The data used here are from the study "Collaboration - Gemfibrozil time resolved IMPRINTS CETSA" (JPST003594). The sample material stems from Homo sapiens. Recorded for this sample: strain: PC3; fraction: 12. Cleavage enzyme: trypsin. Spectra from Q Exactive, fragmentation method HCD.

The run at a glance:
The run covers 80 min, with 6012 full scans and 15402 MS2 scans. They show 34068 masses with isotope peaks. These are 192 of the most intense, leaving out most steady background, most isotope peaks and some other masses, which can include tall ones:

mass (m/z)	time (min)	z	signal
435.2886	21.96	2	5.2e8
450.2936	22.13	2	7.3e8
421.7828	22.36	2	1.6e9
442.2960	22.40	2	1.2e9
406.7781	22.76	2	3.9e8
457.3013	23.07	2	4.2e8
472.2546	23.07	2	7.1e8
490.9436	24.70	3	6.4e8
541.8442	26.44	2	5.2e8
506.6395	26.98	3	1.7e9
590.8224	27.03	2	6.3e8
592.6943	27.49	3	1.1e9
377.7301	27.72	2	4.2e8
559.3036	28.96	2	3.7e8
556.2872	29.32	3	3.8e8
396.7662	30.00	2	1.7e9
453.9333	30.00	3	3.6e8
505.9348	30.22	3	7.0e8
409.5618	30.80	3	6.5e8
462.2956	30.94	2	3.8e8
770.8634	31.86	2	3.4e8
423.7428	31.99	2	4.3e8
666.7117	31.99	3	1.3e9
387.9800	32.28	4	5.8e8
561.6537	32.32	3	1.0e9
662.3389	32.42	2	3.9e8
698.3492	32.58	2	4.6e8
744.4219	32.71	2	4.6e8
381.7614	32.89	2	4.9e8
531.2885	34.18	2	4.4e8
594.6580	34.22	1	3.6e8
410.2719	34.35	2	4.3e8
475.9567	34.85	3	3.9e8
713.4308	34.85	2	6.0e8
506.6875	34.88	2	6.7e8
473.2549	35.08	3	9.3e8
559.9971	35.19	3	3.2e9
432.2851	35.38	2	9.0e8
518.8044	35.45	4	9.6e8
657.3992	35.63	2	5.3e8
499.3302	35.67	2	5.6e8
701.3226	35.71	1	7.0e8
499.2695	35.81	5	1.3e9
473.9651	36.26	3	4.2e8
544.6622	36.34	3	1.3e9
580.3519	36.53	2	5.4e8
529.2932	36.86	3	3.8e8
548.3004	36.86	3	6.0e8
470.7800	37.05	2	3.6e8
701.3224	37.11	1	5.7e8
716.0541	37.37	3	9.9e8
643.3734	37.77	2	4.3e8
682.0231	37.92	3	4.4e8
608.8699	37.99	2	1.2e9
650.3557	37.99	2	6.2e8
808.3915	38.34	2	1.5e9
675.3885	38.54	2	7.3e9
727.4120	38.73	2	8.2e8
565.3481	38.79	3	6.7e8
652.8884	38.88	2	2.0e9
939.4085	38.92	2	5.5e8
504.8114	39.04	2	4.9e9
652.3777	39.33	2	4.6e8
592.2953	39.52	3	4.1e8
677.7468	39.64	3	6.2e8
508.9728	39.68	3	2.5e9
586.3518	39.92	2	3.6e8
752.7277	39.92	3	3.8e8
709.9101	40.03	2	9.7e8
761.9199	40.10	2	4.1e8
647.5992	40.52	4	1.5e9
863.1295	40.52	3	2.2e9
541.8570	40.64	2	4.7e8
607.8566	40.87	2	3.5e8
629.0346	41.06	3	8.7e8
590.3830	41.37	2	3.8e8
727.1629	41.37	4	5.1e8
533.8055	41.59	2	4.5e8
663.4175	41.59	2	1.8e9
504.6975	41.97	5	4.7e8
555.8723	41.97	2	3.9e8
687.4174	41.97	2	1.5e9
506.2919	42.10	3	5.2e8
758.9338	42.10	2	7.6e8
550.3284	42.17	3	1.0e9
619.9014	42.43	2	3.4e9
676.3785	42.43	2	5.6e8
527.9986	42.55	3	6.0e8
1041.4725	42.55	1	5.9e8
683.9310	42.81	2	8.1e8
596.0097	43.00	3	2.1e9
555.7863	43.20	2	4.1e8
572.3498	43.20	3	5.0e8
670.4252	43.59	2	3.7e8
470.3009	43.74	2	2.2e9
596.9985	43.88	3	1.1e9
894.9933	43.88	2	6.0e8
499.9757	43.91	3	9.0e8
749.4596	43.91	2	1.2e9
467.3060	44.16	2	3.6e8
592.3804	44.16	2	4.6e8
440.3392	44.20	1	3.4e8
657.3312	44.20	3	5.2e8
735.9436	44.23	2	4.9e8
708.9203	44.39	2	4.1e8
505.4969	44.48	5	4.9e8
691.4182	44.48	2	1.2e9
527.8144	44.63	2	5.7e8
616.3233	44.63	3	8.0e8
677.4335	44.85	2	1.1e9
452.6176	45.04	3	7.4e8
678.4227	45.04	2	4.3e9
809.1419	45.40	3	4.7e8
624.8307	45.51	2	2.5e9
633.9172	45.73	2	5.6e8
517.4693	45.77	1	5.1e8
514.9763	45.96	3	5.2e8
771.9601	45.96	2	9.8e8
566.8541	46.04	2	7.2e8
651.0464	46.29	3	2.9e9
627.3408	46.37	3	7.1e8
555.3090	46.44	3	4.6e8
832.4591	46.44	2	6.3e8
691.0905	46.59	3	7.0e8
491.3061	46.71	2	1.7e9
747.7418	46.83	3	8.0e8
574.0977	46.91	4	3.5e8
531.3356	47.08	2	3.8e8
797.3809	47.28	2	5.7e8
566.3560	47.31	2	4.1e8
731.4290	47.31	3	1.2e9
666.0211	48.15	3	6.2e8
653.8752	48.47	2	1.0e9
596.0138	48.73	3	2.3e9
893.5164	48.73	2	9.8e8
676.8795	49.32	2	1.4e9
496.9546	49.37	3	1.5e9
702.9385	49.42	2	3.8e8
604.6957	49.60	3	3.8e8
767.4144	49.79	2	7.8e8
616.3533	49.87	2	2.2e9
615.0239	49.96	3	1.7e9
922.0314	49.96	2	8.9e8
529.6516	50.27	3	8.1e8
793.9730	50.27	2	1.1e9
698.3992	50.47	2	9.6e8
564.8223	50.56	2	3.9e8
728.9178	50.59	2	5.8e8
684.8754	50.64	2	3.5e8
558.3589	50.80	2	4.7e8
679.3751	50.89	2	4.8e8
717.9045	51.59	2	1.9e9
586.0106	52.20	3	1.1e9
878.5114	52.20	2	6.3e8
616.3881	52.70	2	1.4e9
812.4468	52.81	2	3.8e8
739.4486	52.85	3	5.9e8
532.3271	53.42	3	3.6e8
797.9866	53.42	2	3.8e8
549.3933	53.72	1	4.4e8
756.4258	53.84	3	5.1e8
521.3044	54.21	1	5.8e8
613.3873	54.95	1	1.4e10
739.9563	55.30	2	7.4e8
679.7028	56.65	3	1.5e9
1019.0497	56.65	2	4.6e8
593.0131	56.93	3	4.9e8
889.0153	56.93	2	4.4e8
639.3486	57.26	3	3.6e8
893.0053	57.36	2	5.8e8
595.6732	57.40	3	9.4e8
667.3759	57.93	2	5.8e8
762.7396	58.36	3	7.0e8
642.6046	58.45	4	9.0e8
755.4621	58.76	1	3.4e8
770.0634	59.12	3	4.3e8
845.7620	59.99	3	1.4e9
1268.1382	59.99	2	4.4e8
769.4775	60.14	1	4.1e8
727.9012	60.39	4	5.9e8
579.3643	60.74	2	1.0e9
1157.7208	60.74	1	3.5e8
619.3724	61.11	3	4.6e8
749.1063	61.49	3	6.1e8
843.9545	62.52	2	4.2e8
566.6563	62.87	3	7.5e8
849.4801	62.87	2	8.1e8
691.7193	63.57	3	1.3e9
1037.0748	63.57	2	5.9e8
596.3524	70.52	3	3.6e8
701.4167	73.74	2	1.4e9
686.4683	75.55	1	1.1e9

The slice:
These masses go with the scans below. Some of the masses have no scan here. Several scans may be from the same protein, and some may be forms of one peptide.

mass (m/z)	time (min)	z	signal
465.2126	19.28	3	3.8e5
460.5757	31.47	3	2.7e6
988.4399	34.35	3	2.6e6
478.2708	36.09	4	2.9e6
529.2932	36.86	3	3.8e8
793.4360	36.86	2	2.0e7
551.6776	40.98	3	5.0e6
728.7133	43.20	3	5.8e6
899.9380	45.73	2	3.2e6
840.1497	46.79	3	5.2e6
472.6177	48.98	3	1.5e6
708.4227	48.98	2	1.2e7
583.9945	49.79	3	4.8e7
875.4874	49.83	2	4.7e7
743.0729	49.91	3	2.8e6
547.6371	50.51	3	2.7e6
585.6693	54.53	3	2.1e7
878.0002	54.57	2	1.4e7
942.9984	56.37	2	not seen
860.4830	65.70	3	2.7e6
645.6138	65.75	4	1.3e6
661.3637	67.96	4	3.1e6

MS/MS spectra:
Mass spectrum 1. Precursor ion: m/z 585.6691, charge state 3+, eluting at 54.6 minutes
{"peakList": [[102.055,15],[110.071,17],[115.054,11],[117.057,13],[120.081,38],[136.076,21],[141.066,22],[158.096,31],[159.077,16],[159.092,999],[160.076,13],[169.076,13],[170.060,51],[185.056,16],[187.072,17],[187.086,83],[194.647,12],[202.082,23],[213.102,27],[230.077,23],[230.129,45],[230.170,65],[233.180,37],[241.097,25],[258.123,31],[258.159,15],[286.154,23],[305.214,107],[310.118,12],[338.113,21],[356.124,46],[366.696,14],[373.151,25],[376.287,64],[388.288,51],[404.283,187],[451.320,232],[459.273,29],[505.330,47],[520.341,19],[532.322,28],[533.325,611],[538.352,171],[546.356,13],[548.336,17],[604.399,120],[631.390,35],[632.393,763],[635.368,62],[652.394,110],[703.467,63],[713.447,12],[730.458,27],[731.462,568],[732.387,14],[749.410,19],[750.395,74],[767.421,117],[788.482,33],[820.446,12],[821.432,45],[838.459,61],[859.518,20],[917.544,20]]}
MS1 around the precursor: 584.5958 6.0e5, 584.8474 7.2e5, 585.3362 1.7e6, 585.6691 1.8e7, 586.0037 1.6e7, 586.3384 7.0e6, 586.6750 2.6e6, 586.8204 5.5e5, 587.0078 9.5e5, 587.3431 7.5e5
Assignment: (tmtpro)-VEVVWADNSK(tmtpro) (0.99)
From: (E3-independent) E2 ubiquitin-conjugating enzyme (UBE2O, Q9C0C9)
Assigned peaks: [(102.06, "imm(E)"), (159.08, "internal-AD-CO"), (159.09, "imm(W)"), (187.07, "internal-AD"), (202.08, "internal-NS"), (230.08, "internal-DN"), (230.13, "internal-WA-CO"), (258.12, "internal-WA"), (258.16, "internal-VW-CO"), (286.15, "internal-VW"), (305.21, "tag ion"), (373.15, "internal-WAD"), (376.29, "a1"), (404.28, "b1"), (451.32, "y1"), (505.33, "a2"), (520.34, "y2-H2O"), (533.33, "b2"), (538.35, "y2"), (604.40, "a3"), (632.39, "b3"), (635.37, "y3-NH3"), (652.39, "y3"), (703.47, "a4"), (713.45, "b4-H2O"), (731.46, "b4"), (749.41, "y4-H2O"), (750.40, "y4-NH3"), (767.42, "y4"), (820.45, "y5-H2O"), (821.43, "y5-NH3"), (838.46, "y5"), (917.54, "b5")]

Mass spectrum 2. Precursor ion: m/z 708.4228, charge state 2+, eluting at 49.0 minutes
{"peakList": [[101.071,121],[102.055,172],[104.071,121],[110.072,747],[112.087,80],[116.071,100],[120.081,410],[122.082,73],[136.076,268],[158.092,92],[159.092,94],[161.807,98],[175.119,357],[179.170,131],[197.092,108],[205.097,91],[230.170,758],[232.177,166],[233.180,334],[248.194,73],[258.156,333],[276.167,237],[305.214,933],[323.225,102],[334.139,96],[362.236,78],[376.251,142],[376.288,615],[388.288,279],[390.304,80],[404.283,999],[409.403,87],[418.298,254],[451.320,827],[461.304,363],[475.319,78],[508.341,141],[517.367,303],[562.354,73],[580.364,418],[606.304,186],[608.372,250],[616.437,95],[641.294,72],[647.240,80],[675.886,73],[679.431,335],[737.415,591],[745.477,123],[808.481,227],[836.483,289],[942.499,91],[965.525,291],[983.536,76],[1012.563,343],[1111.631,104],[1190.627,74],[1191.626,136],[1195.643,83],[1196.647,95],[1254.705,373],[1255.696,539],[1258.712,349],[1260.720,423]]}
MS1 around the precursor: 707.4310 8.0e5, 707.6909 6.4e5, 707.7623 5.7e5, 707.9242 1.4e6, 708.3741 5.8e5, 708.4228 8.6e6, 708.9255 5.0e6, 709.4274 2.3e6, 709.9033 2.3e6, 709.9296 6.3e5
Assignment: (tmtpro)-VGFEVEK(tmtpro) (0.99)
From: Ataxin-10 (ATXN10, Q9UBB4)
Assigned peaks: [(102.06, "imm(E)"), (120.08, "imm(F)"), (305.21, "tag ion"), (334.14, "internal-GFE"), (376.29, "a1"), (404.28, "b1"), (451.32, "y1"), (461.30, "b2"), (562.35, "y2-H2O"), (580.36, "y2"), (608.37, "b3"), (679.43, "y3"), (737.42, "b4"), (836.48, "b5"), (965.53, "b6"), (1012.56, "y6")]

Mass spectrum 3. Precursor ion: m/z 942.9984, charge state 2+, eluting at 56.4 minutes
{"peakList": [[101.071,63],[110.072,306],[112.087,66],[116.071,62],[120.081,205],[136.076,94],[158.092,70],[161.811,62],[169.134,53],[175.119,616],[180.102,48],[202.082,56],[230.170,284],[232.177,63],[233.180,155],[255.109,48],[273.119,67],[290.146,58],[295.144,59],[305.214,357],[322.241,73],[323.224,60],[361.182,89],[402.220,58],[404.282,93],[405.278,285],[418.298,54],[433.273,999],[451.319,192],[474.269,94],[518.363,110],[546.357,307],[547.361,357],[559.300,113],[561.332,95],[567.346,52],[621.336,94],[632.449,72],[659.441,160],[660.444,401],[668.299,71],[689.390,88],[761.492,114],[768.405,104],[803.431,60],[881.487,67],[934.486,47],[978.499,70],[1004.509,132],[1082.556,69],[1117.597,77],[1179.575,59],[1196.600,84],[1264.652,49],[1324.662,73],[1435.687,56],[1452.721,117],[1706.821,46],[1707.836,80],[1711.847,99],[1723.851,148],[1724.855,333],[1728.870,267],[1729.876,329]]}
Assignment: (tmtpro)-QQQNSNIFFLADR (0.99)
From: ASNSD1 upstream open reading frame protein (ASDURF, L0R819)
Assigned peaks: [(101.07, "imm(Q)"), (112.09, "imm(R-NH3)"), (120.08, "imm(F)"), (158.09, "y1-NH3"), (175.12, "y1"), (202.08, "internal-NS"), (273.12, "y2-NH3"), (290.15, "y2"), (295.14, "internal-FF"), (305.21, "tag ion"), (361.18, "y3"), (405.28, "a1"), (433.27, "b1"), (474.27, "y4"), (561.33, "b2"), (621.34, "y5"), (689.39, "b3"), (768.41, "y6"), (803.43, "b4"), (881.49, "y7"), (934.49, "precursor-NH3^2"), (978.50, "y8-NH3"), (1004.51, "b6"), (1082.56, "y9"), (1117.60, "b7"), (1179.58, "y10-NH3"), (1196.60, "y10"), (1264.65, "b8"), (1324.66, "y11"), (1435.69, "y12-NH3"), (1452.72, "y12")]

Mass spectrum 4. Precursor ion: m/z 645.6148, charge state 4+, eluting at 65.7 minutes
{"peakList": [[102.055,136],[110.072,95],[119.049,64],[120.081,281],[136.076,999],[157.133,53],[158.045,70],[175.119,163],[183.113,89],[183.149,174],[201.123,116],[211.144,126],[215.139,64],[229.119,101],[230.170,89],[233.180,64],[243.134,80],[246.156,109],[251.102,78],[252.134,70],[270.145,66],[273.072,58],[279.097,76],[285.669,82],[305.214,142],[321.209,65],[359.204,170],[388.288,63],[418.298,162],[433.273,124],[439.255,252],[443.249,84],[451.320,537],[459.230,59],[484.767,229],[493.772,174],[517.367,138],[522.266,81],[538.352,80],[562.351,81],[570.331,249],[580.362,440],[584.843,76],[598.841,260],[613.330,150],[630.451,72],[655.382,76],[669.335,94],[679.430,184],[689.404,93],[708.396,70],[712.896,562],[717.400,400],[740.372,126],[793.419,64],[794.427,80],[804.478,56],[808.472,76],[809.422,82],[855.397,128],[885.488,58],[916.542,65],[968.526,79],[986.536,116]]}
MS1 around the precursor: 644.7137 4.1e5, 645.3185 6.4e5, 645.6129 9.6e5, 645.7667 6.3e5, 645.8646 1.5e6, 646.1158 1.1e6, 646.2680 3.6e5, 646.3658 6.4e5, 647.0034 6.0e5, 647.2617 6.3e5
Assignment: (tmtpro)-QHFPATPLLDYALEVEK(tmtpro) (0.99)
From: ATP-citrate synthase (ACLY, P53396)
Assigned peaks: [(102.06, "imm(E)"), (110.07, "imm(H)"), (120.08, "imm(F)"), (136.08, "imm(Y)"), (183.15, "internal-PL-CO"), (201.12, "internal-LD-CO"), (211.14, "internal-PL"), (215.14, "internal-LE-CO"), (229.12, "internal-LD"), (243.13, "internal-LE"), (251.10, "internal-DY-CO"), (252.13, "internal-PAT-H2O"), (270.15, "internal-PAT"), (279.10, "internal-DY"), (285.67, "b2^2"), (305.21, "tag ion"), (359.20, "b3^2"), (433.27, "b1"), (439.26, "internal-PLLD"), (443.25, "b5^2"), (451.32, "y1"), (484.77, "b6-H2O^2"), (493.77, "b6^2"), (562.35, "y2-H2O"), (570.33, "b2"), (580.36, "y2"), (598.84, "b8^2"), (655.38, "b9^2"), (679.43, "y3"), (689.40, "a3"), (712.90, "b10^2"), (717.40, "b3"), (794.43, "b11^2"), (808.47, "y4"), (885.49, "b5"), (968.53, "b6-H2O"), (986.54, "b6")]

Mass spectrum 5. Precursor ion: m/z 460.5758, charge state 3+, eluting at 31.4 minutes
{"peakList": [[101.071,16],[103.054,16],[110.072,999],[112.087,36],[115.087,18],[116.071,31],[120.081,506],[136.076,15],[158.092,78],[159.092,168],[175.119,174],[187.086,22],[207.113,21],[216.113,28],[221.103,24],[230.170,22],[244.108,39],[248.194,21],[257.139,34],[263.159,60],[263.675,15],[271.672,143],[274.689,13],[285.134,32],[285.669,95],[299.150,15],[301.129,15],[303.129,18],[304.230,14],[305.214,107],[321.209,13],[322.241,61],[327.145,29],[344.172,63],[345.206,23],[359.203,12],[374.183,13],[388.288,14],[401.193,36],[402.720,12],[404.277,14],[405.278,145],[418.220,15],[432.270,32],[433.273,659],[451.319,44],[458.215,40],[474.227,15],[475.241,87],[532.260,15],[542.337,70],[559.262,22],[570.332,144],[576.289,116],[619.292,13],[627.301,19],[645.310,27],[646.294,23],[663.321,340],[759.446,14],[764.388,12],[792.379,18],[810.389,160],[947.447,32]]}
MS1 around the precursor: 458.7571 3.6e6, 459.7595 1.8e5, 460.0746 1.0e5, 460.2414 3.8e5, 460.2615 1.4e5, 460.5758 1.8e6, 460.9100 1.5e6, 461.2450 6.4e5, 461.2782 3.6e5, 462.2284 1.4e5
Assignment: (tmtpro)-QHFSTGGWR (0.99)
From: (E3-independent) E2 ubiquitin-conjugating enzyme (UBE2O, Q9C0C9)
Assigned peaks: [(101.07, "imm(Q)"), (110.07, "imm(H)"), (112.09, "imm(R-NH3)"), (120.08, "imm(F)"), (158.09, "y1-NH3"), (159.09, "imm(W)"), (175.12, "y1"), (216.11, "internal-GW-CO"), (244.11, "internal-GW"), (257.14, "internal-HF-CO"), (285.13, "internal-HF"), (285.67, "b2^2"), (301.13, "internal-GGW"), (303.13, "internal-STGG"), (305.21, "tag ion"), (344.17, "y2-NH3"), (359.20, "b3^2"), (401.19, "y3-NH3"), (402.72, "b4^2"), (405.28, "a1"), (418.22, "y3"), (433.27, "b1"), (458.22, "y4-NH3"), (474.23, "y8^2"), (475.24, "y4"), (542.34, "a2"), (559.26, "y5-NH3"), (570.33, "b2"), (576.29, "y5"), (645.31, "y6-H2O"), (646.29, "y6-NH3"), (663.32, "y6"), (792.38, "y7-H2O"), (810.39, "y7"), (947.45, "y8")]

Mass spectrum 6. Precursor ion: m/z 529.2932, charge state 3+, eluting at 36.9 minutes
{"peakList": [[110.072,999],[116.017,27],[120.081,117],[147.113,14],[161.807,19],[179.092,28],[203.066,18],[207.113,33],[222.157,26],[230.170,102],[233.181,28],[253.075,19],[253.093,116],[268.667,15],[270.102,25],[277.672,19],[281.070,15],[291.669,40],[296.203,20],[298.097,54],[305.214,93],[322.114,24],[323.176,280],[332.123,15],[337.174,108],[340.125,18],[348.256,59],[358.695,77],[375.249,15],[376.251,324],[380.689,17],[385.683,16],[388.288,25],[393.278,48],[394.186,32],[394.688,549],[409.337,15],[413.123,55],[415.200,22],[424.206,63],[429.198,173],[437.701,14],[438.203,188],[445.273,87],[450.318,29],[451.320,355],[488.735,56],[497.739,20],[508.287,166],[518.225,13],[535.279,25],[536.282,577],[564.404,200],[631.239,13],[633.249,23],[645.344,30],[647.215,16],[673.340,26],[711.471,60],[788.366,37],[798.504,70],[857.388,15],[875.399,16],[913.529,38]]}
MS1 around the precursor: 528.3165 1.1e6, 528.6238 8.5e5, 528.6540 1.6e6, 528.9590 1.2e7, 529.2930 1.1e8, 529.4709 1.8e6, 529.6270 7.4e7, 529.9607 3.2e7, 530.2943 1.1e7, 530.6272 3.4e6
Assignment: (tmtpro)-AC(cam)HDSFLK(tmtpro) (0.99)
From: Protein S100-A11 (S100A11, P31949)
Assigned peaks: [(110.07, "imm(H)"), (120.08, "imm(F)"), (203.07, "internal-DS"), (253.09, "internal-HD"), (270.10, "internal-C(cam)H-CO"), (298.10, "internal-C(cam)H"), (305.21, "tag ion"), (322.11, "internal-HDS-H2O"), (337.17, "b3^2"), (340.13, "internal-HDS"), (348.26, "a1"), (376.25, "b1"), (385.68, "b4-H2O^2"), (394.69, "b4^2"), (413.12, "internal-C(cam)HD"), (429.20, "b5-H2O^2"), (438.20, "b5^2"), (451.32, "y1"), (508.29, "a2"), (536.28, "b2"), (564.40, "y2"), (645.34, "a3"), (673.34, "b3"), (711.47, "y3"), (788.37, "b4"), (798.50, "y4"), (857.39, "b5-H2O"), (875.40, "b5"), (913.53, "y5")]

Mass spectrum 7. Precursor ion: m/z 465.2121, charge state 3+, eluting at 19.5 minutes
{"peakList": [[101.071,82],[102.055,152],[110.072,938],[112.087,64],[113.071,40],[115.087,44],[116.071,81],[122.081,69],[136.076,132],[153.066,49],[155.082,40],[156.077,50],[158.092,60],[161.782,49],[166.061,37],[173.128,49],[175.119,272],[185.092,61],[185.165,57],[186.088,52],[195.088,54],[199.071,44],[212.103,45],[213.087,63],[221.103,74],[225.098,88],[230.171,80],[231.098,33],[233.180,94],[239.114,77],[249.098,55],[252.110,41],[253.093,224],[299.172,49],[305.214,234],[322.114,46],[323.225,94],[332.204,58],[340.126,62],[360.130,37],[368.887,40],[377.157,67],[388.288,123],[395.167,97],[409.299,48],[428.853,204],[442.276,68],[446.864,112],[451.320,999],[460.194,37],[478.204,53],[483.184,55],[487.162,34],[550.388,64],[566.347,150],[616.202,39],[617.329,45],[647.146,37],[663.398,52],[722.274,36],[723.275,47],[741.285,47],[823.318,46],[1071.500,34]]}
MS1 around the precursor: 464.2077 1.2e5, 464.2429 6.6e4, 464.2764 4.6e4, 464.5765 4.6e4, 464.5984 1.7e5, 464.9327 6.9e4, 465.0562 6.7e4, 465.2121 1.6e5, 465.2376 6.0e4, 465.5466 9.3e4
Assignment: DHSM(ox)EDPDK(tmtpro) (0.99)
From: (E3-independent) E2 ubiquitin-conjugating enzyme (UBE2O, Q9C0C9)
Assigned peaks: [(102.06, "imm(E)"), (110.07, "imm(H)"), (185.09, "internal-DP-CO"), (213.09, "internal-DP"), (225.10, "a2"), (253.09, "b2"), (305.21, "tag ion"), (322.11, "b3-H2O"), (332.20, "y3^2"), (340.13, "b3"), (451.32, "y1"), (487.16, "b4"), (566.35, "y2"), (616.20, "b5"), (663.40, "y3")]

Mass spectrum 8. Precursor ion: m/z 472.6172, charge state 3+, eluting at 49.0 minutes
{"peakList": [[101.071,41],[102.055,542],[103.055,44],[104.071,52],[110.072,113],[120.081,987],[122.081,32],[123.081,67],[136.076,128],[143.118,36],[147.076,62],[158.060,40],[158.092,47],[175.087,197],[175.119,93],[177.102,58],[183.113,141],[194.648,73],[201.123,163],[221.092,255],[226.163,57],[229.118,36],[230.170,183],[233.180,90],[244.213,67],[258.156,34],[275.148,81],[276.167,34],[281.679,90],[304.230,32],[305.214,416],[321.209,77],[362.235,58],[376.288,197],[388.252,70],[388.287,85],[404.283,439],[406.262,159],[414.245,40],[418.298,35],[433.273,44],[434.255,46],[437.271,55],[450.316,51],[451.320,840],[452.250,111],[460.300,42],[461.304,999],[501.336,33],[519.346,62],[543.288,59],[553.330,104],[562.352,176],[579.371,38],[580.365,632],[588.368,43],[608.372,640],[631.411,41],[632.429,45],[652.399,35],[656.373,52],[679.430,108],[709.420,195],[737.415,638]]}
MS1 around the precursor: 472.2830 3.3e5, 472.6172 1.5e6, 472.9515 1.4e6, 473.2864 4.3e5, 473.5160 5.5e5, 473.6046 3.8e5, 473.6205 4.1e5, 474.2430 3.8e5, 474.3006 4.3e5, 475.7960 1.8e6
Same neutral mass as scan 2, at another charge and at about the same time. Shared peaks include that scan's b1, b2, b3, b4, y1, y2 and y3.
Assignment: (tmtpro)-VGFEVEK(tmtpro) (0.98)
From: Ataxin-10 (ATXN10, Q9UBB4)
Assigned peaks: [(102.06, "imm(E)"), (120.08, "imm(F)"), (201.12, "internal-EV-CO"), (226.16, "y1^2"), (229.12, "internal-EV"), (281.68, "y2-H2O^2"), (305.21, "tag ion"), (376.29, "a1"), (404.28, "b1"), (451.32, "y1"), (461.30, "b2"), (562.35, "y2-H2O"), (580.37, "y2"), (608.37, "b3"), (679.43, "y3"), (709.42, "a4"), (737.42, "b4")]

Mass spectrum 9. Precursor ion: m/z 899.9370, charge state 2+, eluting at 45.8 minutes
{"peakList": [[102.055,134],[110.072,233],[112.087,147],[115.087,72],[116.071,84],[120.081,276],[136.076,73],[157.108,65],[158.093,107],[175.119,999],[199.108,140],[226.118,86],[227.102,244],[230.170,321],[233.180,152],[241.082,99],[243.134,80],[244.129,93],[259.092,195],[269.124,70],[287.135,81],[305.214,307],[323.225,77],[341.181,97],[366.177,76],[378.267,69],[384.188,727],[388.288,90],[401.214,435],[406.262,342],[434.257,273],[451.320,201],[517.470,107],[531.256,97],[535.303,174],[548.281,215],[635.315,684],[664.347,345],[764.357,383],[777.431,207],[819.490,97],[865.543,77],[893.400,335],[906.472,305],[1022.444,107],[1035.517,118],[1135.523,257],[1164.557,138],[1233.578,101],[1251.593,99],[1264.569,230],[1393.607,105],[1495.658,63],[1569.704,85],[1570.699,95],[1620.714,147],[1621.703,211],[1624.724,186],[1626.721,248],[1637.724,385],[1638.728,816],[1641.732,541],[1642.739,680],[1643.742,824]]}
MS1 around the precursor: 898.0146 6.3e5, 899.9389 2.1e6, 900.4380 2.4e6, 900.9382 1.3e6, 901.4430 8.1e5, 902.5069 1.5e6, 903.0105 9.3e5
Assignment: (tmtpro)-TEELEEESFPER (0.99)
From: Thyroid hormone receptor-associated protein 3 (THRAP3, Q9Y2W1)
Assigned peaks: [(102.06, "imm(E)"), (112.09, "imm(R-NH3)"), (120.08, "imm(F)"), (157.11, "y1-H2O"), (158.09, "y1-NH3"), (175.12, "y1"), (199.11, "internal-PE-CO"), (227.10, "internal-PE"), (241.08, "internal-EE-H2O"), (243.13, "internal-EL"), (259.09, "internal-EE"), (287.14, "y2-NH3"), (305.21, "tag ion"), (378.27, "a1"), (384.19, "y3-NH3"), (401.21, "y3"), (406.26, "b1"), (531.26, "y4-NH3"), (535.30, "b2"), (548.28, "y4"), (635.32, "y5"), (664.35, "b3"), (764.36, "y6"), (777.43, "b4"), (893.40, "y7"), (906.47, "b5"), (1022.44, "y8"), (1035.52, "b6"), (1135.52, "y9"), (1164.56, "b7"), (1233.58, "b8-H2O"), (1251.59, "b8"), (1264.57, "y10"), (1393.61, "y11")]

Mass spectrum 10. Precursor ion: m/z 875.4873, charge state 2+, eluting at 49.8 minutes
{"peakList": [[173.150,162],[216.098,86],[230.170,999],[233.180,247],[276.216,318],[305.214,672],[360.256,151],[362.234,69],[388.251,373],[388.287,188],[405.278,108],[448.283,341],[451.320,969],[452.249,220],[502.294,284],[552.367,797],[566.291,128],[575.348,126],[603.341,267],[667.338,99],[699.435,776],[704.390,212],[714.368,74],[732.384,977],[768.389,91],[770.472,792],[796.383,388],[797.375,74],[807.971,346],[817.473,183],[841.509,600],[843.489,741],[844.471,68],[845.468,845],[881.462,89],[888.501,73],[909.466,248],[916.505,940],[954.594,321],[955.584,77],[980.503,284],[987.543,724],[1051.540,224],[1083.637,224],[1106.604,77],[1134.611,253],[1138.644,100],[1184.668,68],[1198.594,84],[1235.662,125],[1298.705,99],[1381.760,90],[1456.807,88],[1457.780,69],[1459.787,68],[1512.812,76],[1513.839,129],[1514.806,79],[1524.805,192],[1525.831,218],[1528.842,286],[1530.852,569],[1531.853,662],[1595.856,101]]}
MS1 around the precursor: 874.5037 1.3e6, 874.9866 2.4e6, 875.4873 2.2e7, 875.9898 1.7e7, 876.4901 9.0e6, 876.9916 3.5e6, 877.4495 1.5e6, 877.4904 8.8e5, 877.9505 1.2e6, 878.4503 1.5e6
Assignment: (tmtpro)-M(ox)NTELAAFTK(tmtpro) (0.99)
From: Protein S100-A11 (S100A11, P31949)
Assigned peaks: [(305.21, "tag ion"), (451.32, "y1"), (452.25, "b1"), (502.29, "b2-CH4SO"), (552.37, "y2"), (566.29, "b2"), (603.34, "b3-CH4SO"), (667.34, "b3"), (699.44, "y3"), (732.38, "b4-CH4SO"), (768.39, "a4"), (770.47, "y4"), (796.38, "b4"), (841.51, "y5"), (843.49, "precursor-CH4SO^2"), (845.47, "b5-CH4SO"), (909.47, "b5"), (916.51, "b6-CH4SO"), (954.59, "y6"), (980.50, "b6"), (987.54, "b7-CH4SO"), (1051.54, "b7"), (1083.64, "y7"), (1134.61, "b8-CH4SO"), (1235.66, "b9-CH4SO")]

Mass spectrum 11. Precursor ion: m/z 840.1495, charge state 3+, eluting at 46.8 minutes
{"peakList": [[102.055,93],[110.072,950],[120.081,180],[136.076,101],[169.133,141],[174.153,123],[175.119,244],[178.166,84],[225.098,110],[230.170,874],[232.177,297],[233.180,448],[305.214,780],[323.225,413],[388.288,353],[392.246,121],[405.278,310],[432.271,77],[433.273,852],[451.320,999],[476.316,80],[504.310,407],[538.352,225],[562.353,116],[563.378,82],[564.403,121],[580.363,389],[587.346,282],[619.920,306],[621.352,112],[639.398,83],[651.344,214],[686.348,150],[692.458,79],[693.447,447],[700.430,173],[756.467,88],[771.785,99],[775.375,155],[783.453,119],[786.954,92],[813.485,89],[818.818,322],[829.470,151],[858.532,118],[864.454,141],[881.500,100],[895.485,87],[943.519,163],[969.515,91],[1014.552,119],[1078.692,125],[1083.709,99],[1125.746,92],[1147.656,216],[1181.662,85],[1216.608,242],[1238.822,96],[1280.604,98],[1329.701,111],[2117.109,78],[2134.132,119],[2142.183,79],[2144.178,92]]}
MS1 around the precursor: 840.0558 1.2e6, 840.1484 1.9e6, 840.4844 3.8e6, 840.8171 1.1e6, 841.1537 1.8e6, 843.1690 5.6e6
Assignment: (tmtpro)-QAM(ox)LENASDIK(tmtpro)LEK(tmtpro) (0.99)
From: ATP-binding cassette sub-family F member 1 (ABCF1, Q8NE71)
Assigned peaks: [(102.06, "imm(E)"), (305.21, "tag ion"), (405.28, "a1"), (433.27, "b1"), (451.32, "y1"), (476.32, "a2"), (504.31, "b2"), (562.35, "y2-H2O"), (563.38, "y4^2"), (580.36, "y2"), (587.35, "b3-CH4SO"), (619.92, "y5^2"), (651.34, "b3"), (693.45, "y3"), (700.43, "b4-CH4SO"), (756.47, "y8^2"), (813.49, "y9^2"), (818.82, "precursor-CH4SO^3"), (829.47, "b5-CH4SO"), (943.52, "b6-CH4SO"), (1014.55, "b7-CH4SO"), (1125.75, "y4"), (1216.61, "b9-CH4SO"), (1238.82, "y5"), (1280.60, "b9"), (1329.70, "b10-CH4SO")]

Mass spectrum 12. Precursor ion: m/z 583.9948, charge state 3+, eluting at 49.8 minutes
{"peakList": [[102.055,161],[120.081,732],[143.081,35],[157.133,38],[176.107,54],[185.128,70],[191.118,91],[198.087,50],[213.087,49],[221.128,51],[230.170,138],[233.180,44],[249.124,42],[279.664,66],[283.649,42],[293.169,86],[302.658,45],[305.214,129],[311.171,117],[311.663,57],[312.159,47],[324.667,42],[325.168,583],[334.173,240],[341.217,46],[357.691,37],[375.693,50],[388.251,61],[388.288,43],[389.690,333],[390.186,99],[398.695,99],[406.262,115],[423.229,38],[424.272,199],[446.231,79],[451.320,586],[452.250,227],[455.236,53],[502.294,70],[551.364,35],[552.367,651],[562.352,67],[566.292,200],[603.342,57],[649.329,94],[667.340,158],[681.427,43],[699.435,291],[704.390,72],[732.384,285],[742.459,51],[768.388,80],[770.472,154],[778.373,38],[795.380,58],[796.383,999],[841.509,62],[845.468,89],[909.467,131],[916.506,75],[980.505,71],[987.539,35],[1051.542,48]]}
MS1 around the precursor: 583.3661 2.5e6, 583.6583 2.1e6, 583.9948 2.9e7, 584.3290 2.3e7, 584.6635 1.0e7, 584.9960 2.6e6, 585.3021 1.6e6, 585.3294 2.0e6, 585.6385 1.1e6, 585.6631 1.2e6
Same neutral mass as scan 10, in a different charge state and at about the same time. Shared peaks include scan 10's b5, b6, b7, y1, y2, y3, y4 and y5.
Assignment: (tmtpro)-M(ox)NTELAAFTK(tmtpro) (0.99)
From: Protein S100-A11 (S100A11, P31949)
Assigned peaks: [(102.06, "imm(E)"), (120.08, "imm(F)"), (143.08, "internal-AA"), (157.13, "internal-LA-CO"), (185.13, "internal-LA"), (221.13, "internal-FT-CO"), (249.12, "internal-FT"), (305.21, "tag ion"), (341.22, "y3-H2O^2"), (451.32, "y1"), (452.25, "b1"), (502.29, "b2-CH4SO"), (552.37, "y2"), (566.29, "b2"), (603.34, "b3-CH4SO"), (649.33, "b3-H2O"), (667.34, "b3"), (681.43, "y3-H2O"), (699.44, "y3"), (732.38, "b4-CH4SO"), (768.39, "a4"), (770.47, "y4"), (778.37, "b4-H2O"), (796.38, "b4"), (841.51, "y5"), (845.47, "b5-CH4SO"), (909.47, "b5"), (916.51, "b6-CH4SO"), (980.51, "b6"), (987.54, "b7-CH4SO"), (1051.54, "b7")]

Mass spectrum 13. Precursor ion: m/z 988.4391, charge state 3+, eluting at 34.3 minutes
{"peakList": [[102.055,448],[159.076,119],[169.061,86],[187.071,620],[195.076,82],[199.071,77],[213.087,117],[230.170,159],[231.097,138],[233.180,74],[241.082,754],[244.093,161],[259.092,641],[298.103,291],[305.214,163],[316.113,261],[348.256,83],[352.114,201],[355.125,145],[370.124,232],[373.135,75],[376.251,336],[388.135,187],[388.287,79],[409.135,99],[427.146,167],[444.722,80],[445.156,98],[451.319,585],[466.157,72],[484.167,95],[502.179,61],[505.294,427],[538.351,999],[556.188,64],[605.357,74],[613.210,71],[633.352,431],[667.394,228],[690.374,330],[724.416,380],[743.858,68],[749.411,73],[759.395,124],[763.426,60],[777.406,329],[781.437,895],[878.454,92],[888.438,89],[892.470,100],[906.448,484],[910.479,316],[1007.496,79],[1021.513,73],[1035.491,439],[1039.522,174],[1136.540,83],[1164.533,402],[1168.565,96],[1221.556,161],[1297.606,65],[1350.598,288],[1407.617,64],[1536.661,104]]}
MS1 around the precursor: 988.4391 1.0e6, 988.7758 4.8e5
Assignment: (tmtpro)-AEQGSEEEGEGEEEEEEGGESK(tmtpro) isolated at M+1 (0.99)
From: ATP-binding cassette sub-family F member 1 (ABCF1, Q8NE71)
Assigned peaks: [(102.06, "imm(E)"), (159.08, "internal-EG-CO"), (169.06, "internal-EG-H2O"), (187.07, "internal-EG"), (231.10, "internal-EE-CO"), (241.08, "internal-EE-H2O"), (244.09, "internal-GEG"), (259.09, "internal-EE"), (298.10, "internal-EEG-H2O"), (305.21, "tag ion"), (316.11, "internal-EEG"), (348.26, "a1"), (370.12, "internal-EEE-H2O"), (373.14, "internal-EGEG"), (376.25, "b1"), (388.14, "internal-EEE"), (445.16, "internal-EEEG"), (451.32, "y1"), (505.29, "b2"), (538.35, "y2"), (605.36, "a3"), (633.35, "b3"), (667.39, "y3"), (690.37, "b4"), (724.42, "y4"), (749.41, "a5"), (759.40, "b5-H2O"), (763.43, "y5-H2O"), (777.41, "b5"), (781.44, "y5"), (878.45, "a6"), (888.44, "b6-H2O"), (892.47, "y6-H2O"), (906.45, "b6"), (910.48, "y6"), (1007.50, "a7"), (1021.51, "y7-H2O"), (1035.49, "b7"), (1039.52, "y7"), (1136.54, "a8"), (1164.53, "b8"), (1168.57, "y8"), (1221.56, "b9"), (1297.61, "y9"), (1350.60, "b10"), (1407.62, "b11"), (1536.66, "b12")]

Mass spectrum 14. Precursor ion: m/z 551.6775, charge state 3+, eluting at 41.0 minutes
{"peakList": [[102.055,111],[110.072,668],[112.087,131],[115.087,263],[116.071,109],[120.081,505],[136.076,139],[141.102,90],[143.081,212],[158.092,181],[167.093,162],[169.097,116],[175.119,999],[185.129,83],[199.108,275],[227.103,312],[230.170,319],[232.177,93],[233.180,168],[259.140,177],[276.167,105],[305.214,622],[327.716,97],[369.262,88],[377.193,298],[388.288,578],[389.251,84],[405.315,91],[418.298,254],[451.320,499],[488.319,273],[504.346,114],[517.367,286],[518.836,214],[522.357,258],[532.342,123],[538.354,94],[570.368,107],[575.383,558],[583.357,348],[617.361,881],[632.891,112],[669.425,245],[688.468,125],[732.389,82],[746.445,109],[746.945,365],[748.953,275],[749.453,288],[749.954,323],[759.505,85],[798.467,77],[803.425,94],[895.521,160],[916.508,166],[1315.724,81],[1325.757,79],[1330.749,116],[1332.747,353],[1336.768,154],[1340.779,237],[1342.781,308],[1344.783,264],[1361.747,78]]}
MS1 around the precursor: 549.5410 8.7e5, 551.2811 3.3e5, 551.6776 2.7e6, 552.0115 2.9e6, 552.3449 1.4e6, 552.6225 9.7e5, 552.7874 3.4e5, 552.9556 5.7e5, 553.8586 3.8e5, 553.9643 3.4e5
Assignment: (tmtpro)-K(tmtpro)LADEVITR (0.99)
From: DDB1- and CUL4-associated factor 6 (DCAF6, Q58WW2)
Assigned peaks: [(102.06, "imm(E)"), (112.09, "imm(R-NH3)"), (158.09, "y1-NH3"), (175.12, "y1"), (259.14, "y2-NH3"), (276.17, "y2"), (305.21, "tag ion"), (369.26, "b1^2"), (389.25, "y3"), (488.32, "y4"), (518.84, "b4^2"), (583.36, "b5^2"), (617.36, "y5"), (632.89, "b6^2"), (732.39, "y6"), (803.43, "y7"), (916.51, "y8")]

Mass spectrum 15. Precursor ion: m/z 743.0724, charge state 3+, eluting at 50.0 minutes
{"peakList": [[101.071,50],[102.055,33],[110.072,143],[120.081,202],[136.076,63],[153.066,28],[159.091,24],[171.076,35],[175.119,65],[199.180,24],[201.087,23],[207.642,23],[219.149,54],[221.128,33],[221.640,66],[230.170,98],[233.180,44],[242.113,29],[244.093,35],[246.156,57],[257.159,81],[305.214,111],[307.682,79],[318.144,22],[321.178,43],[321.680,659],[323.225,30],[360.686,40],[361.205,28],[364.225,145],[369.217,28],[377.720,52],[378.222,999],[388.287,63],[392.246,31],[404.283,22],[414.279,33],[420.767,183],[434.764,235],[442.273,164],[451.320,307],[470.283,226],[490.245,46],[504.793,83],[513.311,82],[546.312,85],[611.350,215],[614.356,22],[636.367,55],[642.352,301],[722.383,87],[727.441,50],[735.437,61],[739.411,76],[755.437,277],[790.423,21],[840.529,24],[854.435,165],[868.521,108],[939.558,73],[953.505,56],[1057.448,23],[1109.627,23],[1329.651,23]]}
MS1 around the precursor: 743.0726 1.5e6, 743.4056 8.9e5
Assignment: (tmtpro)-HAELIASTFVDQC(cam)K(tmtpro) (0.99)
From: Ataxin-10 (ATXN10, Q9UBB4)
Assigned peaks: [(101.07, "imm(Q)"), (102.06, "imm(E)"), (110.07, "imm(H)"), (120.08, "imm(F)"), (201.09, "internal-AE"), (221.64, "b1^2"), (244.09, "internal-DQ"), (257.16, "b2^2"), (305.21, "tag ion"), (321.68, "b3^2"), (369.22, "b4-H2O^2"), (378.22, "b4^2"), (414.28, "a1"), (434.76, "b5^2"), (442.27, "b1"), (451.32, "y1"), (470.28, "b6^2"), (504.79, "b7-H2O^2"), (513.31, "b2"), (611.35, "y2"), (614.36, "a3"), (642.35, "b3"), (722.38, "y3-NH3"), (727.44, "a4"), (739.41, "y3"), (755.44, "b4"), (840.53, "a5"), (854.44, "y4"), (868.52, "b5"), (939.56, "b6"), (953.51, "y5"), (1109.63, "b8-H2O")]

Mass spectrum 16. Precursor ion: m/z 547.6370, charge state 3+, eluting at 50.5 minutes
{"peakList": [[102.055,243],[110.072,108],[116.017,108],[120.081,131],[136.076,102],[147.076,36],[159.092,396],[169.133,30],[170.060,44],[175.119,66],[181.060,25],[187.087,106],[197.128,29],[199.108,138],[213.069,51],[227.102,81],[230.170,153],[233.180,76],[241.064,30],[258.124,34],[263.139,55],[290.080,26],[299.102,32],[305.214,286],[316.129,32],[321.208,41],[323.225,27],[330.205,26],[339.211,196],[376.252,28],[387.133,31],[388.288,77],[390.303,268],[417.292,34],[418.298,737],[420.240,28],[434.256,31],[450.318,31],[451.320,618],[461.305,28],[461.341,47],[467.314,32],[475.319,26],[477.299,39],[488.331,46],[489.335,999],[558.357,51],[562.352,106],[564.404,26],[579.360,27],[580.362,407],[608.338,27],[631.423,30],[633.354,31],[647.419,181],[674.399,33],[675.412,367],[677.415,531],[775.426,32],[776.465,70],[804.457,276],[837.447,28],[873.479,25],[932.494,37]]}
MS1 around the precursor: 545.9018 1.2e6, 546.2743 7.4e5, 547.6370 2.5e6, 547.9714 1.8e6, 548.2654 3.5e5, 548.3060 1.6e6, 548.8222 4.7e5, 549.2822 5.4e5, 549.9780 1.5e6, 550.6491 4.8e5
Assignment: (tmtpro)-IAWEC(cam)PEK(tmtpro) (0.99)
From: (E3-independent) E2 ubiquitin-conjugating enzyme (UBE2O, Q9C0C9)
Assigned peaks: [(102.06, "imm(E)"), (159.09, "imm(W)"), (199.11, "internal-PE-CO"), (227.10, "internal-PE"), (258.12, "internal-AW"), (290.08, "internal-EC(cam)"), (305.21, "tag ion"), (316.13, "internal-WE"), (330.21, "y3-H2O^2"), (339.21, "y3^2"), (387.13, "internal-EC(cam)P"), (390.30, "a1"), (418.30, "b1"), (451.32, "y1"), (461.34, "a2"), (489.34, "b2"), (562.35, "y2-H2O"), (580.36, "y2"), (647.42, "a3"), (675.41, "b3"), (677.42, "y3"), (776.47, "a4"), (804.46, "b4"), (837.45, "y4")]

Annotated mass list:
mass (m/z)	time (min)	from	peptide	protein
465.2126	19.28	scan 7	DHSM(ox)EDPDK(tmtpro)	UBE2O
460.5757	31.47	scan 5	(tmtpro)-QHFSTGGWR	UBE2O
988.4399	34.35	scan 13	(tmtpro)-AEQGSEEEGEGEEEEEEGGESK(tmtpro) isolated at M+1	ABCF1
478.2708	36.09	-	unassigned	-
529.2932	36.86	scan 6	(tmtpro)-AC(cam)HDSFLK(tmtpro)	S100A11
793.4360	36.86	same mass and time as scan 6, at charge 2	(tmtpro)-AC(cam)HDSFLK(tmtpro)	S100A11
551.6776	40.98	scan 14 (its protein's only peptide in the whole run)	(tmtpro)-K(tmtpro)LADEVITR	DCAF6 (rests on one peptide)
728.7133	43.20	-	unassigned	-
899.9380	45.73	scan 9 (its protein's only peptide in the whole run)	(tmtpro)-TEELEEESFPER	THRAP3 (rests on one peptide)
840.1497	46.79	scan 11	(tmtpro)-QAM(ox)LENASDIK(tmtpro)LEK(tmtpro)	ABCF1
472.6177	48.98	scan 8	(tmtpro)-VGFEVEK(tmtpro)	ATXN10
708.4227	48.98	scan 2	(tmtpro)-VGFEVEK(tmtpro)	ATXN10
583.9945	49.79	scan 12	(tmtpro)-M(ox)NTELAAFTK(tmtpro)	S100A11
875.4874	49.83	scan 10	(tmtpro)-M(ox)NTELAAFTK(tmtpro)	S100A11
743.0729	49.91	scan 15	(tmtpro)-HAELIASTFVDQC(cam)K(tmtpro)	ATXN10
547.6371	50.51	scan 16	(tmtpro)-IAWEC(cam)PEK(tmtpro)	UBE2O
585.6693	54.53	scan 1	(tmtpro)-VEVVWADNSK(tmtpro)	UBE2O
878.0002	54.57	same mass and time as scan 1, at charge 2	(tmtpro)-VEVVWADNSK(tmtpro)	UBE2O
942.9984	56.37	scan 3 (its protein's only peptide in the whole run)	(tmtpro)-QQQNSNIFFLADR	ASDURF (rests on one peptide)
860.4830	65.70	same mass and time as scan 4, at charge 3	(tmtpro)-QHFPATPLLDYALEVEK(tmtpro)	ACLY
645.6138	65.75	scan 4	(tmtpro)-QHFPATPLLDYALEVEK(tmtpro)	ACLY
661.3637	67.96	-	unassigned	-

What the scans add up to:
- Scans 1, 5, 7 and 16: 4 peptides of (E3-independent) E2 ubiquitin-conjugating enzyme (UBE2O, Q9C0C9). These scans cover residues 366-373, 409-417, 690-699 and 1129-1137 of its 1292 residues.
- Scans 2, 8 and 15: 2 peptides of Ataxin-10 (ATXN10, Q9UBB4). These scans cover residues 271-284 and 453-459 of its 475 residues.
- Scans 6, 10 and 12: 2 peptides of Protein S100-A11 (S100A11, P31949). These scans cover residues 43-52 and 90-97 of its 105 residues.
- Scans 11 and 13: 2 peptides of ATP-binding cassette sub-family F member 1 (ABCF1, Q8NE71). These scans cover residues 224-245 and 295-308 of its 845 residues.